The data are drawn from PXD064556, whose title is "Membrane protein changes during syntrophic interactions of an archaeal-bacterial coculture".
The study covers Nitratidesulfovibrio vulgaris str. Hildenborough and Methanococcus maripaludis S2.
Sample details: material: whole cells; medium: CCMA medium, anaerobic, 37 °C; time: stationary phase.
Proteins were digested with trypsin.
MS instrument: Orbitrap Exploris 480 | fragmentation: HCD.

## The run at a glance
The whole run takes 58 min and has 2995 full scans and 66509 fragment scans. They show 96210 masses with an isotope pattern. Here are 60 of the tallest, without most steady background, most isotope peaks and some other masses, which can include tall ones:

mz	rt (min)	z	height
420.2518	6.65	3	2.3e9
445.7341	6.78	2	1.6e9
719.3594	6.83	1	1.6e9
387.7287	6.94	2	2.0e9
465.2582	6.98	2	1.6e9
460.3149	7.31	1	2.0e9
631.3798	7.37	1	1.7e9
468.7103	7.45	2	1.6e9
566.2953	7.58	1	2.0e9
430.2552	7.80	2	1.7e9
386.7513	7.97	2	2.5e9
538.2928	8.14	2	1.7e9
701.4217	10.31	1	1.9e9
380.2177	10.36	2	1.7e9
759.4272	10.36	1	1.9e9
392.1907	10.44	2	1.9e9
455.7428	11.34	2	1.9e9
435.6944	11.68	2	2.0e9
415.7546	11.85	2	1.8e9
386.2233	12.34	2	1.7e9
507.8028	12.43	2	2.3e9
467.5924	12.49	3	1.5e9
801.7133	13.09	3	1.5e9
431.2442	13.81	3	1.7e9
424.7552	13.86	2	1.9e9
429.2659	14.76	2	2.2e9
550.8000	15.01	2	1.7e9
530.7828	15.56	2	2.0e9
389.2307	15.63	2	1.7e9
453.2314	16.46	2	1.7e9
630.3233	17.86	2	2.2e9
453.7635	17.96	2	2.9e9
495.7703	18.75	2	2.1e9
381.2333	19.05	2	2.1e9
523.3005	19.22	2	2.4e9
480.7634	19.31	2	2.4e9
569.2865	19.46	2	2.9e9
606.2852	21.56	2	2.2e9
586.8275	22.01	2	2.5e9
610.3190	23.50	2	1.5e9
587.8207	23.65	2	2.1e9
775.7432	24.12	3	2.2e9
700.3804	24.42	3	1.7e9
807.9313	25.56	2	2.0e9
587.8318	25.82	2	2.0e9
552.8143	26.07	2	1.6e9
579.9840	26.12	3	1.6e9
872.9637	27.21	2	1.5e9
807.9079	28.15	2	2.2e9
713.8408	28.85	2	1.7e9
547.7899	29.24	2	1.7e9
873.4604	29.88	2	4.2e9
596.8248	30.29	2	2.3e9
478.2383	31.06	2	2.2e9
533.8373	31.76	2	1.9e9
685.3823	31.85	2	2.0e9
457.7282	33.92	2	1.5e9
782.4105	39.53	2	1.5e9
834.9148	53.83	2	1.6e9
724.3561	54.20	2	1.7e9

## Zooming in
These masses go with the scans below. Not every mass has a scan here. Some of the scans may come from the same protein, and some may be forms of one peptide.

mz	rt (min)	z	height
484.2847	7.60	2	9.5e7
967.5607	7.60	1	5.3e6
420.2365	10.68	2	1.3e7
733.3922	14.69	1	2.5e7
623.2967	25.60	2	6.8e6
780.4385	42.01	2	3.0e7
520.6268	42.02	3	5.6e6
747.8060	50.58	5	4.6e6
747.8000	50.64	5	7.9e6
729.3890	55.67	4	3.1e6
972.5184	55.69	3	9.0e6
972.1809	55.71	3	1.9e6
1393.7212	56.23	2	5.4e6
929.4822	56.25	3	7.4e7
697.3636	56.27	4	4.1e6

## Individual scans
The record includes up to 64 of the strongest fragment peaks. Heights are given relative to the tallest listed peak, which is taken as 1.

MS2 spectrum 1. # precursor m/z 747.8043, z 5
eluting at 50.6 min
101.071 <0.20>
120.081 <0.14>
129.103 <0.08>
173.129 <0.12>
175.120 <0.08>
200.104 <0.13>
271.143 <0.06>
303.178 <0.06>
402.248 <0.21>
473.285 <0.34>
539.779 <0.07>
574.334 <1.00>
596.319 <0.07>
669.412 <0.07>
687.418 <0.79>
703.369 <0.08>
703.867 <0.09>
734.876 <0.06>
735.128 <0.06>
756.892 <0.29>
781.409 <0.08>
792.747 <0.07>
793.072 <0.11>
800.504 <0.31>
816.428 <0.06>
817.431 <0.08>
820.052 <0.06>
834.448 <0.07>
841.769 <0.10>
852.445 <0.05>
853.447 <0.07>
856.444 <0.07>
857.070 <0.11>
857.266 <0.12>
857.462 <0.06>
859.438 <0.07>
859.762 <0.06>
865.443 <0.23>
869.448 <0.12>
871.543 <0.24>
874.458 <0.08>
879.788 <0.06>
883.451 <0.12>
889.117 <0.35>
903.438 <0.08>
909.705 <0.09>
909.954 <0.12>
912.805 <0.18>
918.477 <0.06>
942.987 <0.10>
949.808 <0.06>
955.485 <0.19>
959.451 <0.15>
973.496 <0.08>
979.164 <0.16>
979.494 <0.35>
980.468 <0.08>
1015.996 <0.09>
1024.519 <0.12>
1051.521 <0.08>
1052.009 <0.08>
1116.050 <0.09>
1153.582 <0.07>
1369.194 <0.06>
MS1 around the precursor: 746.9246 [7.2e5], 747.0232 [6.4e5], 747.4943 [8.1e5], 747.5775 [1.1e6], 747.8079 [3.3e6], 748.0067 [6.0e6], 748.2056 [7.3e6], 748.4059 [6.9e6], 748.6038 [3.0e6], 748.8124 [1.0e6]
Best hit: EAIELHKKEFGTEPGAFYKEAFAAAQALLTAVQR, very strong, 99%
Source protein: High-affinity branched chain amino acid ABC transporter, periplasmic branched chain amino acid-binding protein (DVU_0547, Q72EN0, Nitratidesulfovibrio vulgaris)
Peak annotations:
- 101.07: imm(Q)
- 120.08: imm(F)
- 175.12: y1+
- 200.10: int(AQ)
- 271.14: int(AAQ)
- 303.18: y2+
- 402.25: y3+
- 473.29: y4+
- 574.33: y5+
- 669.41: y6-H2O+
- 687.42: y6+
- 756.89: b13++
- 800.50: y7+
- 841.77: b22+++
- 865.44: b23+++
- 869.45: b16++
- 871.54: y8+
- 889.12: b24+++
- 912.81: b25+++
- 942.99: b17++
- 955.49: b26+++
- 979.16: b27+++
- 979.49: b27+++ isotope
- 1016.00: b18-NH3++
- 1024.52: b18++

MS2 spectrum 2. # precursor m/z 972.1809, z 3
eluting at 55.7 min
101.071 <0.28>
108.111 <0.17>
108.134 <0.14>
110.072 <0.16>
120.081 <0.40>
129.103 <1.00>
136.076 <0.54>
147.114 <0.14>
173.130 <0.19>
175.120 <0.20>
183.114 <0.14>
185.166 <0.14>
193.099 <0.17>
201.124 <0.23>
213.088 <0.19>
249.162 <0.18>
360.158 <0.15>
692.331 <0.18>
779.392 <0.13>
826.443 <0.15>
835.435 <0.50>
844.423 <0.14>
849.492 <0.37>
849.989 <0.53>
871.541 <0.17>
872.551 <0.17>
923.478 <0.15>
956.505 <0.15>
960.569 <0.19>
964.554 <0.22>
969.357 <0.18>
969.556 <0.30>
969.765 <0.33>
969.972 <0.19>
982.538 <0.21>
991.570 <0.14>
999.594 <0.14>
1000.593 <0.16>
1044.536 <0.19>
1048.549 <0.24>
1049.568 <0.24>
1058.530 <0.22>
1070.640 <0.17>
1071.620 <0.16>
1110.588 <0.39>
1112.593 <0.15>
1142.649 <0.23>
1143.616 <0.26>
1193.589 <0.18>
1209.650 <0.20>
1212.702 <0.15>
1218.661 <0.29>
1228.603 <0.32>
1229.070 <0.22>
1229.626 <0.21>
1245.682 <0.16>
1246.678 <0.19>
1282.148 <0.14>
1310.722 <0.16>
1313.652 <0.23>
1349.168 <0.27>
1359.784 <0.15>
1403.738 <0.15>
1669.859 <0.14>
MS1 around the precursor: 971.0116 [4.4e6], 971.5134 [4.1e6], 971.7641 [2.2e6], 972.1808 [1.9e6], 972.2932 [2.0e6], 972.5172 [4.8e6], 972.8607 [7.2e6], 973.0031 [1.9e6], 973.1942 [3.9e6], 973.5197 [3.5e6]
Best hit: KEFGTEPGAFYKEAFAAAQALLTAVQR, strong, 90%
Source protein: High-affinity branched chain amino acid ABC transporter, periplasmic branched chain amino acid-binding protein (DVU_0547, Q72EN0, Nitratidesulfovibrio vulgaris)
Peak annotations:
- 101.07: imm(Q)
- 120.08: imm(F)
- 136.08: imm(Y)
- 175.12: y1+
- 692.33: b6+
- 871.54: y8+
- 872.55: y8+ isotope
- 999.59: y9+
- 1000.59: y9+ isotope
- 1070.64: y10+
- 1212.70: y12+
- 1246.68: y24-H2O++
- 1359.78: y13+

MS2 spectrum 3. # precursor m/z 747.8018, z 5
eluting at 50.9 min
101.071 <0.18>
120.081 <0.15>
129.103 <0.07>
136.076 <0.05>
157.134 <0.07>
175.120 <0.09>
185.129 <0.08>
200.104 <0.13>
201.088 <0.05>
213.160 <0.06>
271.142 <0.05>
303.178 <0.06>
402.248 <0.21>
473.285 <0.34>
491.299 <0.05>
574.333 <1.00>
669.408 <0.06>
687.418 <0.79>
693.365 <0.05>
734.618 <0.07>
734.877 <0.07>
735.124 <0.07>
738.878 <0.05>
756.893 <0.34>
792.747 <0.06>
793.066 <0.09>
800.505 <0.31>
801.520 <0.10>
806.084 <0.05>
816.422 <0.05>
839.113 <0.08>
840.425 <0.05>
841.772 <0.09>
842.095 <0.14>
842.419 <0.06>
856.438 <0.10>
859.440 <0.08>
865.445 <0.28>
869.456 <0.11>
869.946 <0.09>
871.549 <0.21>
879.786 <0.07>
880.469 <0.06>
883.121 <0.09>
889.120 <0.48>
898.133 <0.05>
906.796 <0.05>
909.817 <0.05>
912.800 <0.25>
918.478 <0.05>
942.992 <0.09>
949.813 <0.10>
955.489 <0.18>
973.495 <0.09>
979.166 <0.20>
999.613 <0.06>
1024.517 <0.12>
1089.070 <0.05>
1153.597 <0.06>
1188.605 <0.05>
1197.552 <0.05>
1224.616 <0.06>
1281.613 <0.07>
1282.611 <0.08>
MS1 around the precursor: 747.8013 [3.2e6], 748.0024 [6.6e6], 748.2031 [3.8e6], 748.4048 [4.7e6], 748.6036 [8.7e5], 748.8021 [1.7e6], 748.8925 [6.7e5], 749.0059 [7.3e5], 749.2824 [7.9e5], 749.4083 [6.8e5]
Same precursor as scan 1 and at about the same time. The peaks in common include scan 1's y1+, y2+, y3+, y4+, y5+, y6+, y7+ and y8+.
Best hit: EAIELHKKEFGTEPGAFYKEAFAAAQALLTAVQR, very strong, 99%
Source protein: High-affinity branched chain amino acid ABC transporter, periplasmic branched chain amino acid-binding protein (DVU_0547, Q72EN0, Nitratidesulfovibrio vulgaris)
Peak annotations:
- 101.07: imm(Q)
- 120.08: imm(F)
- 136.08: imm(Y)
- 157.13: int(AI-CO)
- 175.12: y1+
- 185.13: int(AI)
- 200.10: int(AQ)
- 201.09: b2+
- 271.14: int(AAQ)
- 303.18: y2+
- 402.25: y3+
- 473.29: y4+
- 491.30: y9-H2O++
- 574.33: y5+
- 669.41: y6-H2O+
- 687.42: y6+
- 693.37: b6+
- 756.89: b13++
- 792.75: b21+++
- 800.51: y7+
- 841.77: b22+++
- 865.45: b23+++
- 869.46: b16++
- 871.55: y8+
- 889.12: b24+++
- 912.80: b25+++
- 942.99: b17++
- 955.49: b26+++
- 979.17: b27+++
- 999.61: y9+
- 1024.52: b18++
- 1188.61: b21++

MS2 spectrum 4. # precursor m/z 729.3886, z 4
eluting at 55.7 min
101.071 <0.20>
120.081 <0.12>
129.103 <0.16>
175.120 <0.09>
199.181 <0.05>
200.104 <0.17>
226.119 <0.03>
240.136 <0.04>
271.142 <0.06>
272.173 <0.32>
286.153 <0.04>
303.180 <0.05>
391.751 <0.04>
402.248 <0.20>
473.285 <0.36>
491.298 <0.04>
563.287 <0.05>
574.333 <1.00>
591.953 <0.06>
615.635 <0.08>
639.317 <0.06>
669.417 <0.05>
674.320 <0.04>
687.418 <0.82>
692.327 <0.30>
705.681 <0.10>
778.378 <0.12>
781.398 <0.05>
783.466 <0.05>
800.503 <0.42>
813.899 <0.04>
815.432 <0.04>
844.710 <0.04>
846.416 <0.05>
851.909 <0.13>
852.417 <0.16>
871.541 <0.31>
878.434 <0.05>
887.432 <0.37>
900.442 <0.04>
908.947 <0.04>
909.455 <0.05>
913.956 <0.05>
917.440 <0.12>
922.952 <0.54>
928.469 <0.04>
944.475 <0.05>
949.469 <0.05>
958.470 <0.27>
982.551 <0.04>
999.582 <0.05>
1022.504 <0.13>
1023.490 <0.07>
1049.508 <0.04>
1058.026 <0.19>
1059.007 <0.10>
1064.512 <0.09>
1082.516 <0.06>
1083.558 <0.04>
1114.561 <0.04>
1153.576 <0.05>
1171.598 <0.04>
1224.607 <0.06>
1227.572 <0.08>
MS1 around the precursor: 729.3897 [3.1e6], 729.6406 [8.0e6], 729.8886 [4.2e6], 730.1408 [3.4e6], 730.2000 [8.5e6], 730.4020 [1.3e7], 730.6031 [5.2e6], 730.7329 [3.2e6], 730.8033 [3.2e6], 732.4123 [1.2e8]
The same neutral mass as scan 2, at another charge and at about the same time. Shared peaks include scan 2's b6+, y1+ and y8+.
Best hit: KEFGTEPGAFYKEAFAAAQALLTAVQR, very strong, 99%
Source protein: High-affinity branched chain amino acid ABC transporter, periplasmic branched chain amino acid-binding protein (DVU_0547, Q72EN0, Nitratidesulfovibrio vulgaris)
Peak annotations:
- 101.07: imm(Q)
- 120.08: imm(F)
- 175.12: y1+
- 200.10: int(AQ)
- 226.12: int(PGA)
- 240.14: b2-H2O+
- 271.14: int(AAQ)
- 286.15: y2-NH3+
- 303.18: y2+
- 391.75: y7-H2O++
- 402.25: y3+
- 473.29: y4+
- 491.30: y9-H2O++
- 563.29: b5+
- 574.33: y5+
- 591.95: b16+++
- 615.64: b17+++
- 639.32: b18+++
- 674.32: b6-H2O+
- 687.42: y6+
- 692.33: b6+
- 705.68: b20+++
- 778.38: b14++
- 800.50: y7+
- 851.91: b15++
- 852.42: b15++ isotope
- 871.54: y8+
- 878.43: b16-H2O++
- 887.43: b16++
- 917.44: b9+
- 922.95: b17++
- 949.47: b18-H2O++
- 958.47: b18++
- 1022.50: b19++
- 1049.51: b20-NH3++
- 1058.03: b20++
- 1064.51: b10+
- 1114.56: b21++
- 1227.57: b11+

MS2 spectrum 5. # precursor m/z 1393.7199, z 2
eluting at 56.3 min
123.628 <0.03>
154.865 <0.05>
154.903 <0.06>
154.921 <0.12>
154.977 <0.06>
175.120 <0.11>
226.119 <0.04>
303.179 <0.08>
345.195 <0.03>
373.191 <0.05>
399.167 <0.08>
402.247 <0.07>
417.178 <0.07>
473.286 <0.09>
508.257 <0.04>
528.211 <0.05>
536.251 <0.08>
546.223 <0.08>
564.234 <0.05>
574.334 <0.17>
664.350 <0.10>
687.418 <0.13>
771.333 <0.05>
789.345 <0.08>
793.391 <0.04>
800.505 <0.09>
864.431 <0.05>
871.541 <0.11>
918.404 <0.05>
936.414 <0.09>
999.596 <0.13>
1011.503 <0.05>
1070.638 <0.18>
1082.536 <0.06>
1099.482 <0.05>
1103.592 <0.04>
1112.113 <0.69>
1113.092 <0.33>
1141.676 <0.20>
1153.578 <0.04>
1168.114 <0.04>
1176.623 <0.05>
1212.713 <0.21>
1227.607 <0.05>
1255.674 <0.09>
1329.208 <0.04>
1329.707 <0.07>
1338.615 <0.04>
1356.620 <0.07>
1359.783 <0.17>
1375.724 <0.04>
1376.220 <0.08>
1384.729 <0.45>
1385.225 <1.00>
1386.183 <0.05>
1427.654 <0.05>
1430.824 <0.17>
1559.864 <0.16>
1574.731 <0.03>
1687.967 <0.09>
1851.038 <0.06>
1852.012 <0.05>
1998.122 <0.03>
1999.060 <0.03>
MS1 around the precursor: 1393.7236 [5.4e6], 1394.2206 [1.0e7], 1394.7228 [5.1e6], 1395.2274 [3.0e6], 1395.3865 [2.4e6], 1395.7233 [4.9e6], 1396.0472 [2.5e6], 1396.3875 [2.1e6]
Compared with scan 2, this peptide measures about 128.10 Da lighter. Recurring here: scan 2's y1+, y8+, y9+, y10+, y12+ and y13+. Moved by the same mass: that scan's b6+ to 564.23 (b5+ here).
Best hit: EFGTEPGAFYKEAFAAAQALLTAVQR, very strong, 99%
Source protein: High-affinity branched chain amino acid ABC transporter, periplasmic branched chain amino acid-binding protein (DVU_0547, Q72EN0, Nitratidesulfovibrio vulgaris)
Peak annotations:
- 175.12: y1+
- 226.12: int(PGA)
- 303.18: y2+
- 373.19: int(PGAF)
- 402.25: y3+
- 417.18: b4-H2O+
- 473.29: y4+
- 536.25: int(PGAFY)
- 546.22: b5-H2O+
- 564.23: b5+
- 574.33: y5+
- 664.35: int(PGAFYK)
- 687.42: y6+
- 771.33: b8-H2O+
- 789.35: b8+
- 800.51: y7+
- 871.54: y8+
- 918.40: b9-H2O+
- 936.41: b9+
- 999.60: y9+
- 1070.64: y10+
- 1099.48: b10+
- 1103.59: y21-NH3++
- 1112.11: y21++
- 1141.68: y11+
- 1168.11: y22-NH3++
- 1176.62: y22++
- 1212.71: y12+
- 1255.67: y24++
- 1329.21: y25++
- 1329.71: y25++ isotope
- 1338.62: b12-H2O+
- 1356.62: b12+
- 1359.78: y13+
- 1427.65: b13+
- 1430.82: y14+
- 1559.86: y15+
- 1574.73: b14+
- 1687.97: y16+
- 1851.04: y17+

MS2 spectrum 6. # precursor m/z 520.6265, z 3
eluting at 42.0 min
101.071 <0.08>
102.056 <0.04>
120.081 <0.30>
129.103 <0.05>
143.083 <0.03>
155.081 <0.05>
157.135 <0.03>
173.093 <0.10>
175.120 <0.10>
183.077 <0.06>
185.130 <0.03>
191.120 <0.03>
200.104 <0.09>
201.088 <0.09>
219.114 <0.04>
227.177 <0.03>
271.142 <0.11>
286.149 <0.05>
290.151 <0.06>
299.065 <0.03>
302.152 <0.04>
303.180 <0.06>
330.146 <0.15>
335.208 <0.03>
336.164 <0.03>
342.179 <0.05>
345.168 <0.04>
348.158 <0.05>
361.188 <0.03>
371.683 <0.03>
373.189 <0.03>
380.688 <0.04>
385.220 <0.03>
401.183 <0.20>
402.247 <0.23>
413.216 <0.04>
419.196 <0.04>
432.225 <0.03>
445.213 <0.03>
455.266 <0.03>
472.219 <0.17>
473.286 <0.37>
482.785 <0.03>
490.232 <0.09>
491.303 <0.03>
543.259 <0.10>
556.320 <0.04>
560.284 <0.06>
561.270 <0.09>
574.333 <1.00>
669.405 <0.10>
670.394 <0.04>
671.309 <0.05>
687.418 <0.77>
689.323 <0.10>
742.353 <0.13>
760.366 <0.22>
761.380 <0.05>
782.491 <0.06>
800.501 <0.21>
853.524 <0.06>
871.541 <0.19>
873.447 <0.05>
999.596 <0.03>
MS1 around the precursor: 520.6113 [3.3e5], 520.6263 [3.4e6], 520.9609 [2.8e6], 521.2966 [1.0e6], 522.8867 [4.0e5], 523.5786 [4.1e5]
Compared with scan 5, this peptide measures about 1226.57 Da lighter. Shared peaks include scan 5's y2+, y3+, y4+, y5+, y6+, y7+, y8+ and y9+. Shifted by that mass: that scan's b13+ to 201.09 (b2+ here), b14+ to 348.16 (b3+ here).
Best hit: EAFAAAQALLTAVQR, very strong, 99%
Source protein: High-affinity branched chain amino acid ABC transporter, periplasmic branched chain amino acid-binding protein (DVU_0547, Q72EN0, Nitratidesulfovibrio vulgaris)
Peak annotations:
- 101.07: imm(Q)
- 102.06: a1+
- 120.08: imm(F)
- 143.08: int(AA)
- 157.14: int(AL-CO)
- 173.09: a2+
- 175.12: y1+
- 183.08: b2-H2O+
- 185.13: int(AL)
- 191.12: int(AF-CO)
- 200.10: int(AQ)
- 201.09: b2+
- 219.11: int(AF)
- 227.18: int(LL)
- 271.14: int(AAQ)
- 286.15: y2-NH3+
- 290.15: int(AFA)
- 303.18: y2+
- 330.15: b3-H2O+
- 335.21: y6-H2O++
- 342.18: int(AAAQ)
- 348.16: b3+
- 361.19: int(AFAA)
- 385.22: y3-NH3+
- 401.18: b4-H2O+
- 402.25: y3+
- 419.20: b4+
- 472.22: b5-H2O+
- 473.29: y4+
- 490.23: b5+
- 491.30: y9-H2O++
- 543.26: b6-H2O+
- 556.32: y5-H2O+
- 561.27: b6+
- 574.33: y5+
- 669.41: y6-H2O+
- 670.39: y6-NH3+
- 687.42: y6+
- 689.32: b7+
- 742.35: b8-H2O+
- 760.37: b8+
- 782.49: y7-H2O+
- 800.50: y7+
- 853.52: y8-H2O+
- 871.54: y8+
- 873.45: b9+
- 999.60: y9+

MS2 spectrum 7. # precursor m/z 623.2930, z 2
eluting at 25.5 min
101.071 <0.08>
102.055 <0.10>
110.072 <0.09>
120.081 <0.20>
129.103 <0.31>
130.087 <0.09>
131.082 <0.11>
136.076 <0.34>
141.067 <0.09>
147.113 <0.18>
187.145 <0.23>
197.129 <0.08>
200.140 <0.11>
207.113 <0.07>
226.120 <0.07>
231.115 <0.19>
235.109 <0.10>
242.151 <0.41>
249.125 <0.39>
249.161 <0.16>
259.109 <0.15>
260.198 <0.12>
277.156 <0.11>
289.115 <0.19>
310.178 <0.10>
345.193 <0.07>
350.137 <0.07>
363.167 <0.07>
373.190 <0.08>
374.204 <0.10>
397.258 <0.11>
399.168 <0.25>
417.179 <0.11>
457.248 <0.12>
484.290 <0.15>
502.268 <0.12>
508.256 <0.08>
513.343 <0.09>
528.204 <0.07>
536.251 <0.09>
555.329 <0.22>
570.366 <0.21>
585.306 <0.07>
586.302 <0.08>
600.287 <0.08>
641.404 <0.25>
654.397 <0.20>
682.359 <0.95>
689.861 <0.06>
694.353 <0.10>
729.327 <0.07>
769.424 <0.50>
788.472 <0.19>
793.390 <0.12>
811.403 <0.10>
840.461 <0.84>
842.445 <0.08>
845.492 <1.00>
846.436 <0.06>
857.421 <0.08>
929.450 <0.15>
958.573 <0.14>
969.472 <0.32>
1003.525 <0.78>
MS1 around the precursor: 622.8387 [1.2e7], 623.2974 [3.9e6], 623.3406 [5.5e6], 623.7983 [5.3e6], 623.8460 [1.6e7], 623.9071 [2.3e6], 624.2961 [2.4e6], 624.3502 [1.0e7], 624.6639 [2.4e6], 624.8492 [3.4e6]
Best hit: EFGTEPGAFYK, strong, 90%
Source protein: High-affinity branched chain amino acid ABC transporter, periplasmic branched chain amino acid-binding protein (DVU_0547, Q72EN0, Nitratidesulfovibrio vulgaris)
Peak annotations:
- 102.06: a1+
- 120.08: imm(F)
- 129.10: y1-H2O+
- 130.09: y1-NH3+
- 136.08: imm(Y)
- 147.11: y1+
- 226.12: int(PGA)
- 249.13: a2+
- 259.11: b2-H2O+
- 310.18: y2+
- 373.19: int(PGAF)
- 417.18: b4-H2O+
- 457.25: y3+
- 536.25: int(PGAFY)
- 585.31: y5+
- 682.36: y6+
- 793.39: y7-H2O+
- 811.40: y7+
- 969.47: y9+
Probable co-eluting peptide: GAIYADVASHLK (2+, m/z 622.84): b3+ 242.15, y2+ 260.20, y3+ 397.26, y4+ 484.29, y5+ 555.33, y6+ 654.40, y7+ 769.42, y8+ 840.46, y9+ 1003.53

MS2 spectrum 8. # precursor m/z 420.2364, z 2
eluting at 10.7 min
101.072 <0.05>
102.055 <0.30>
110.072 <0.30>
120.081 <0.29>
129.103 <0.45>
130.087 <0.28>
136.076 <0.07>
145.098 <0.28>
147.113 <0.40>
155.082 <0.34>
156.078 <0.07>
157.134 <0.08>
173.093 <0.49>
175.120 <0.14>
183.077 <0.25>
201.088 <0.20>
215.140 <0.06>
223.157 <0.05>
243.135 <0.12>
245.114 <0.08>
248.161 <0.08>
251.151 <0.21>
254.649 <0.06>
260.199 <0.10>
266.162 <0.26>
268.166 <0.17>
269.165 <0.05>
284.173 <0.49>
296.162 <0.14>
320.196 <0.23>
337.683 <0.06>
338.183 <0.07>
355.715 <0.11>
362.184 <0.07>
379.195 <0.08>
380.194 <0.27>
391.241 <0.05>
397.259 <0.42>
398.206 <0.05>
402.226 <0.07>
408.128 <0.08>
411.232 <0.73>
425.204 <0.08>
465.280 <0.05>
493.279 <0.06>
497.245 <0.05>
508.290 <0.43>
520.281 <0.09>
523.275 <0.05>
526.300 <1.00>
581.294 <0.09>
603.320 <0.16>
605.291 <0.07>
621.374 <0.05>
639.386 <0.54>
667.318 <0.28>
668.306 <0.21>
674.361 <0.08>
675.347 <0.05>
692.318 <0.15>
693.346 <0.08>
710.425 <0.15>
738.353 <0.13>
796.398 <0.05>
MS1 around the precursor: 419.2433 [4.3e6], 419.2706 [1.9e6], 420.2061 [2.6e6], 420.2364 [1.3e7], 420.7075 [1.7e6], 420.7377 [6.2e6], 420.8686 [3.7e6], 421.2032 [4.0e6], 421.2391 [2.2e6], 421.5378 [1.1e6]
Best hit: EAIELHK, very strong, 99%
Source protein: High-affinity branched chain amino acid ABC transporter, periplasmic branched chain amino acid-binding protein (DVU_0547, Q72EN0, Nitratidesulfovibrio vulgaris)
Peak annotations:
- 102.06: a1+
- 110.07: imm(H)
- 129.10: y1-H2O+
- 130.09: y1-NH3+
- 147.11: y1+
- 173.09: a2+
- 183.08: b2-H2O+
- 201.09: b2+
- 215.14: int(IE-CO)
- 223.16: int(LH-CO)
- 243.14: int(IE)
- 251.15: int(LH)
- 254.65: y4-H2O++
- 266.16: y2-H2O+
- 284.17: y2+
- 296.16: b3-H2O+
- 320.20: y5++
- 355.72: y6++
- 362.18: int(ELH-H2O)
- 380.19: int(ELH)
- 397.26: y3+
- 411.23: precursor-H2O++
- 425.20: b4-H2O+
- 493.28: int(IELH)
- 508.29: y4-H2O+
- 526.30: y4+
- 621.37: y5-H2O+
- 639.39: y5+
- 675.35: b6-H2O+
- 710.43: y6+

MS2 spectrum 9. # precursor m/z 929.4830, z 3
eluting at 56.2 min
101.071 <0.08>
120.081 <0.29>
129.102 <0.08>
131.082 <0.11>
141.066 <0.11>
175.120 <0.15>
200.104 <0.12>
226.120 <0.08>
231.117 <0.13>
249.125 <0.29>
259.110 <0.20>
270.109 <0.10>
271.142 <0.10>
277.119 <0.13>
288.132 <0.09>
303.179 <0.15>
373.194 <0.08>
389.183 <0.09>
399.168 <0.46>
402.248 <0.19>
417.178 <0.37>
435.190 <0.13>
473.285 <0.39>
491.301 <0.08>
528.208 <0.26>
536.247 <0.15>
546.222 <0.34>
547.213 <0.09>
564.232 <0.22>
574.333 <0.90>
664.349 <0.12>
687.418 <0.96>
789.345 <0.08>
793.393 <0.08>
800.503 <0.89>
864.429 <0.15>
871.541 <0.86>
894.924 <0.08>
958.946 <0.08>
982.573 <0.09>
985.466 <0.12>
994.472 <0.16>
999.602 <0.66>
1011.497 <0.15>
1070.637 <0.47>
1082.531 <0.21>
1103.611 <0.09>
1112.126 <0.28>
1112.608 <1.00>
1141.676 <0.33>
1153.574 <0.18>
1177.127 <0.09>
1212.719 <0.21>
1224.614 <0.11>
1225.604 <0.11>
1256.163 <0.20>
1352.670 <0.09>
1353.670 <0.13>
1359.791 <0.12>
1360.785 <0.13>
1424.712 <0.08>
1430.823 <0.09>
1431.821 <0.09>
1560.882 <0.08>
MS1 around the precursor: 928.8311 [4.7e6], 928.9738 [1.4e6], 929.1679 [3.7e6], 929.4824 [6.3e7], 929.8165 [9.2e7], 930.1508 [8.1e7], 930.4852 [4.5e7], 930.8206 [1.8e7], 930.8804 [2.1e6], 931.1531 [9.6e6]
The same neutral mass as scan 5, at another charge and at about the same time. Recurring here: scan 5's y7+, y8+, y9+, y10+, y11+, y12+, y13+ and y14+.
Best hit: EFGTEPGAFYKEAFAAAQALLTAVQR, very strong, 99%
Source protein: High-affinity branched chain amino acid ABC transporter, periplasmic branched chain amino acid-binding protein (DVU_0547, Q72EN0, Nitratidesulfovibrio vulgaris)
Peak annotations:
- 101.07: imm(Q)
- 120.08: imm(F)
- 175.12: y1+
- 200.10: int(AQ)
- 226.12: int(PGA)
- 249.13: a2+
- 259.11: b2-H2O+
- 271.14: int(AAQ)
- 277.12: b2+
- 303.18: y2+
- 402.25: y3+
- 417.18: b4-H2O+
- 435.19: b4+
- 473.29: y4+
- 491.30: y9-H2O++
- 546.22: b5-H2O+
- 564.23: b5+
- 574.33: y5+
- 664.35: int(PGAFYK)
- 687.42: y6+
- 789.35: b8+
- 800.50: y7+
- 871.54: y8+
- 982.57: y9-NH3+
- 985.47: b19-NH3++
- 999.60: y9+
- 1070.64: y10+
- 1141.68: y11+
- 1212.72: y12+
- 1359.79: y13+
- 1360.79: y13+ isotope
- 1430.82: y14+
- 1431.82: y14+ isotope

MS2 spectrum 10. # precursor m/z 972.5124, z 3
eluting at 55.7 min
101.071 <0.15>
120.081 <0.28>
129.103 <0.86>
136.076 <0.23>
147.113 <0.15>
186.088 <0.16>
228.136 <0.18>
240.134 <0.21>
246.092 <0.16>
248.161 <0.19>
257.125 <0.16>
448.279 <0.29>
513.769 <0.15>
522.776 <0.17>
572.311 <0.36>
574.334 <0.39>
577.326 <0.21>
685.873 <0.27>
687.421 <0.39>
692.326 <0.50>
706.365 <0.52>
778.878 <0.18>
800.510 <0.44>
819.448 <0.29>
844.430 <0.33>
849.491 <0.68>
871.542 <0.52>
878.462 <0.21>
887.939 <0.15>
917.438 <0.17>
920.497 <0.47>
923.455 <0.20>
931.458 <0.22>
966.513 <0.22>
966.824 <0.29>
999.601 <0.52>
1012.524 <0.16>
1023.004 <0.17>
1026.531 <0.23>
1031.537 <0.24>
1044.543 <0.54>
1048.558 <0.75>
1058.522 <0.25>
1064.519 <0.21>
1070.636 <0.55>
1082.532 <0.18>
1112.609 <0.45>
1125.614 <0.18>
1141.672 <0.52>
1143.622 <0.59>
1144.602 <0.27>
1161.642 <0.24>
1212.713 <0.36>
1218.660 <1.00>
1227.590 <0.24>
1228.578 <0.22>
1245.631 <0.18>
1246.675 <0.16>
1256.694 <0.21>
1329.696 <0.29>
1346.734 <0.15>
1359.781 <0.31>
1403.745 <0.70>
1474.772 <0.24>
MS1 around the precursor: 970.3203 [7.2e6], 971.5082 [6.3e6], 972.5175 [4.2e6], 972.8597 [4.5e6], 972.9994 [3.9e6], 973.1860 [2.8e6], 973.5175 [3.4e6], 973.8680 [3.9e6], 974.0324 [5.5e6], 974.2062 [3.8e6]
Best hit: unassigned

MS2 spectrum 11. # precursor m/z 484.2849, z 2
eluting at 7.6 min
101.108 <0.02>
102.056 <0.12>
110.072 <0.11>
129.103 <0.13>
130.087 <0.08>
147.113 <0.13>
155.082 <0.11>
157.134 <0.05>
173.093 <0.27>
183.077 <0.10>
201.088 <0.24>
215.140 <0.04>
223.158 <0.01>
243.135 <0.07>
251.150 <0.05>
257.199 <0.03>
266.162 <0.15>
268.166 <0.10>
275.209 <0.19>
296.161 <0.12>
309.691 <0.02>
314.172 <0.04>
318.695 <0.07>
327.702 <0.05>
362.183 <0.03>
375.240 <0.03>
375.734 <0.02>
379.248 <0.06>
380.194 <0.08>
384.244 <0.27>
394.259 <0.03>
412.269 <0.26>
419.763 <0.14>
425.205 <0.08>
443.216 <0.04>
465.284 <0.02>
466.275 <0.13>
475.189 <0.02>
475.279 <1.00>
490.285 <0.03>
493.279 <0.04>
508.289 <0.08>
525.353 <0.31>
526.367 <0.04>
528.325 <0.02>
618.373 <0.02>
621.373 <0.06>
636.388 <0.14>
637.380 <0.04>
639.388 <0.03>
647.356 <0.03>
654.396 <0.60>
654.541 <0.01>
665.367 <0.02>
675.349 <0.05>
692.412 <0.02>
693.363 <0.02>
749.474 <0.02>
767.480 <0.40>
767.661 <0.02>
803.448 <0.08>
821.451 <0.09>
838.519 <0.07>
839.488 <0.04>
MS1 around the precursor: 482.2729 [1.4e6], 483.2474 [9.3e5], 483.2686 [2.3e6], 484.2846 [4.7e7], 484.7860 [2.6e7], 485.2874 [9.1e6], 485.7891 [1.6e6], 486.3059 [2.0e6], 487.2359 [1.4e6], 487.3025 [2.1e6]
Relative to scan 8, this peptide measures about 128.10 Da heavier. Recurring here: scan 8's b2+ and y1+. Shifted by that mass, divided by the ion's charge: scan 8's y2+ to 412.27 (y3+ here), y3+ to 525.35 (y4+ here), y4+ to 654.40 (y5+ here), y5+ to 767.48 (y6+ here), y5++ to 384.24 (y6++ here).
Best hit: EAIELHKK, very strong, 99%
Source protein: High-affinity branched chain amino acid ABC transporter, periplasmic branched chain amino acid-binding protein (DVU_0547, Q72EN0, Nitratidesulfovibrio vulgaris)
Peak annotations:
- 101.11: imm(K)
- 102.06: a1+
- 110.07: imm(H)
- 129.10: y1-H2O+
- 130.09: y1-NH3+
- 147.11: y1+
- 173.09: a2+
- 183.08: b2-H2O+
- 201.09: b2+
- 215.14: int(IE-CO)
- 223.16: int(LH-CO)
- 243.14: int(IE)
- 251.15: int(LH)
- 257.20: y2-H2O+
- 266.16: int(HK)
- 275.21: y2+
- 296.16: b3-H2O+
- 314.17: b3+
- 318.70: y5-H2O++
- 327.70: y5++
- 362.18: int(ELH-H2O)
- 375.24: y6-H2O++
- 375.73: y6-NH3++
- 379.25: int(LHK)
- 380.19: int(ELH)
- 384.24: y6++
- 394.26: y3-H2O+
- 412.27: y3+
- 419.76: y7++
- 425.21: b4-H2O+
- 443.22: b4+
- 475.28: precursor-H2O++
- 493.28: int(IELH)
- 508.29: int(ELHK)
- 525.35: y4+
- 636.39: y5-H2O+
- 654.40: y5+
- 665.37: a6+
- 675.35: b6-H2O+
- 693.36: b6+
- 749.47: y6-H2O+
- 767.48: y6+
- 803.45: b7-H2O+
- 821.45: b7+
- 838.52: y7+

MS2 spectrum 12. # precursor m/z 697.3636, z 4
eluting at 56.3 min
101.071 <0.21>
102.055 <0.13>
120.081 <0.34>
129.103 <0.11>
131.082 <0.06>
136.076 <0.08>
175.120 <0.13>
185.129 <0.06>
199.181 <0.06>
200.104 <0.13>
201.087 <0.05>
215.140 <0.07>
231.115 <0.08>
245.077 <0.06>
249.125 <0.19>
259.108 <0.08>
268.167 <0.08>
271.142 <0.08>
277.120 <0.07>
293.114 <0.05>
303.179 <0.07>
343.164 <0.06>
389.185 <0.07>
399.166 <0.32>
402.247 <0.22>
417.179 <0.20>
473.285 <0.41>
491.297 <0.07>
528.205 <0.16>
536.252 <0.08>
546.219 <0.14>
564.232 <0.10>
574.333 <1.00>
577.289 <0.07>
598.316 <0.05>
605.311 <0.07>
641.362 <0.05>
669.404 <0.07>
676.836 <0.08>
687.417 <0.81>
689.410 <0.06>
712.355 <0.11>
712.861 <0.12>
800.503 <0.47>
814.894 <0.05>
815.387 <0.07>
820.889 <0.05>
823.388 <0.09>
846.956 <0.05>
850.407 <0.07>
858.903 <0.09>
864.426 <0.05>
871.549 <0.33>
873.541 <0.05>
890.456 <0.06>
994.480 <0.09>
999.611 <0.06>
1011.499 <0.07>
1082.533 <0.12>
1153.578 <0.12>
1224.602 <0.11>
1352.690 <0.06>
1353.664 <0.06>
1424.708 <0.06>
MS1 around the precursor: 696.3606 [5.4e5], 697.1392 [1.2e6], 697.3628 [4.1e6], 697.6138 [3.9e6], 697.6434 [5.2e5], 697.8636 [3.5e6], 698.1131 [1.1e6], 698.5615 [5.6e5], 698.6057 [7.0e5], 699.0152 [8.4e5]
Same neutral mass as scan 5, at another charge and at about the same time. The peaks in common include scan 5's y1+, y2+, y3+, y4+, y5+, y6+, y7+ and y8+.
Best hit: EFGTEPGAFYKEAFAAAQALLTAVQR, very strong, 99%
Source protein: High-affinity branched chain amino acid ABC transporter, periplasmic branched chain amino acid-binding protein (DVU_0547, Q72EN0, Nitratidesulfovibrio vulgaris)
Peak annotations:
- 101.07: imm(Q)
- 102.06: a1+
- 120.08: imm(F)
- 136.08: imm(Y)
- 175.12: y1+
- 185.13: int(AL)
- 200.10: int(AQ)
- 201.09: int(EA)
- 215.14: int(LT)
- 249.13: a2+
- 259.11: b2-H2O+
- 271.14: int(AAQ)
- 277.12: b2+
- 303.18: y2+
- 402.25: y3+
- 417.18: b4-H2O+
- 473.29: y4+
- 491.30: y9-H2O++
- 536.25: int(PGAFY)
- 546.22: b5-H2O+
- 564.23: b5+
- 574.33: y5+
- 669.40: y6-H2O+
- 687.42: y6+
- 800.50: y7+
- 823.39: b15++
- 858.90: b16++
- 871.55: y8+

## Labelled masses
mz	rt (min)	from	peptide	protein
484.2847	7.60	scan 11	EAIELHKK	High-affinity branched chain amino acid ABC transporter, periplasmic branched chain amino acid-binding protein (Q72EN0)
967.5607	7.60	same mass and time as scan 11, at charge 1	EAIELHKK	High-affinity branched chain amino acid ABC transporter, periplasmic branched chain amino acid-binding protein (Q72EN0)
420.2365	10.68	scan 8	EAIELHK	High-affinity branched chain amino acid ABC transporter, periplasmic branched chain amino acid-binding protein (Q72EN0)
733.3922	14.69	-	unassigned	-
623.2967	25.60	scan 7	EFGTEPGAFYK	High-affinity branched chain amino acid ABC transporter, periplasmic branched chain amino acid-binding protein (Q72EN0)
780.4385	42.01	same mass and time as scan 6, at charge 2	EAFAAAQALLTAVQR	High-affinity branched chain amino acid ABC transporter, periplasmic branched chain amino acid-binding protein (Q72EN0)
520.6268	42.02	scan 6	EAFAAAQALLTAVQR	High-affinity branched chain amino acid ABC transporter, periplasmic branched chain amino acid-binding protein (Q72EN0)
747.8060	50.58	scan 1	EAIELHKKEFGTEPGAFYKEAFAAAQALLTAVQR	High-affinity branched chain amino acid ABC transporter, periplasmic branched chain amino acid-binding protein (Q72EN0)
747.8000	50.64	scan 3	EAIELHKKEFGTEPGAFYKEAFAAAQALLTAVQR	High-affinity branched chain amino acid ABC transporter, periplasmic branched chain amino acid-binding protein (Q72EN0)
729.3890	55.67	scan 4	KEFGTEPGAFYKEAFAAAQALLTAVQR	High-affinity branched chain amino acid ABC transporter, periplasmic branched chain amino acid-binding protein (Q72EN0)
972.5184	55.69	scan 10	unassigned	-
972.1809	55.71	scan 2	KEFGTEPGAFYKEAFAAAQALLTAVQR	High-affinity branched chain amino acid ABC transporter, periplasmic branched chain amino acid-binding protein (Q72EN0)
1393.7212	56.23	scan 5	EFGTEPGAFYKEAFAAAQALLTAVQR	High-affinity branched chain amino acid ABC transporter, periplasmic branched chain amino acid-binding protein (Q72EN0)
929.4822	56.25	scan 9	EFGTEPGAFYKEAFAAAQALLTAVQR	High-affinity branched chain amino acid ABC transporter, periplasmic branched chain amino acid-binding protein (Q72EN0)
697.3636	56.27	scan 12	EFGTEPGAFYKEAFAAAQALLTAVQR	High-affinity branched chain amino acid ABC transporter, periplasmic branched chain amino acid-binding protein (Q72EN0)

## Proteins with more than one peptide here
- Scans 1, 2, 3, 4, 5, 6, 7, 8, 9, 11 and 12: 7 peptides of High-affinity branched chain amino acid ABC transporter, periplasmic branched chain amino acid-binding protein (DVU_0547, Q72EN0, Nitratidesulfovibrio vulgaris). These scans cover residues 287-320 of its 372 residues.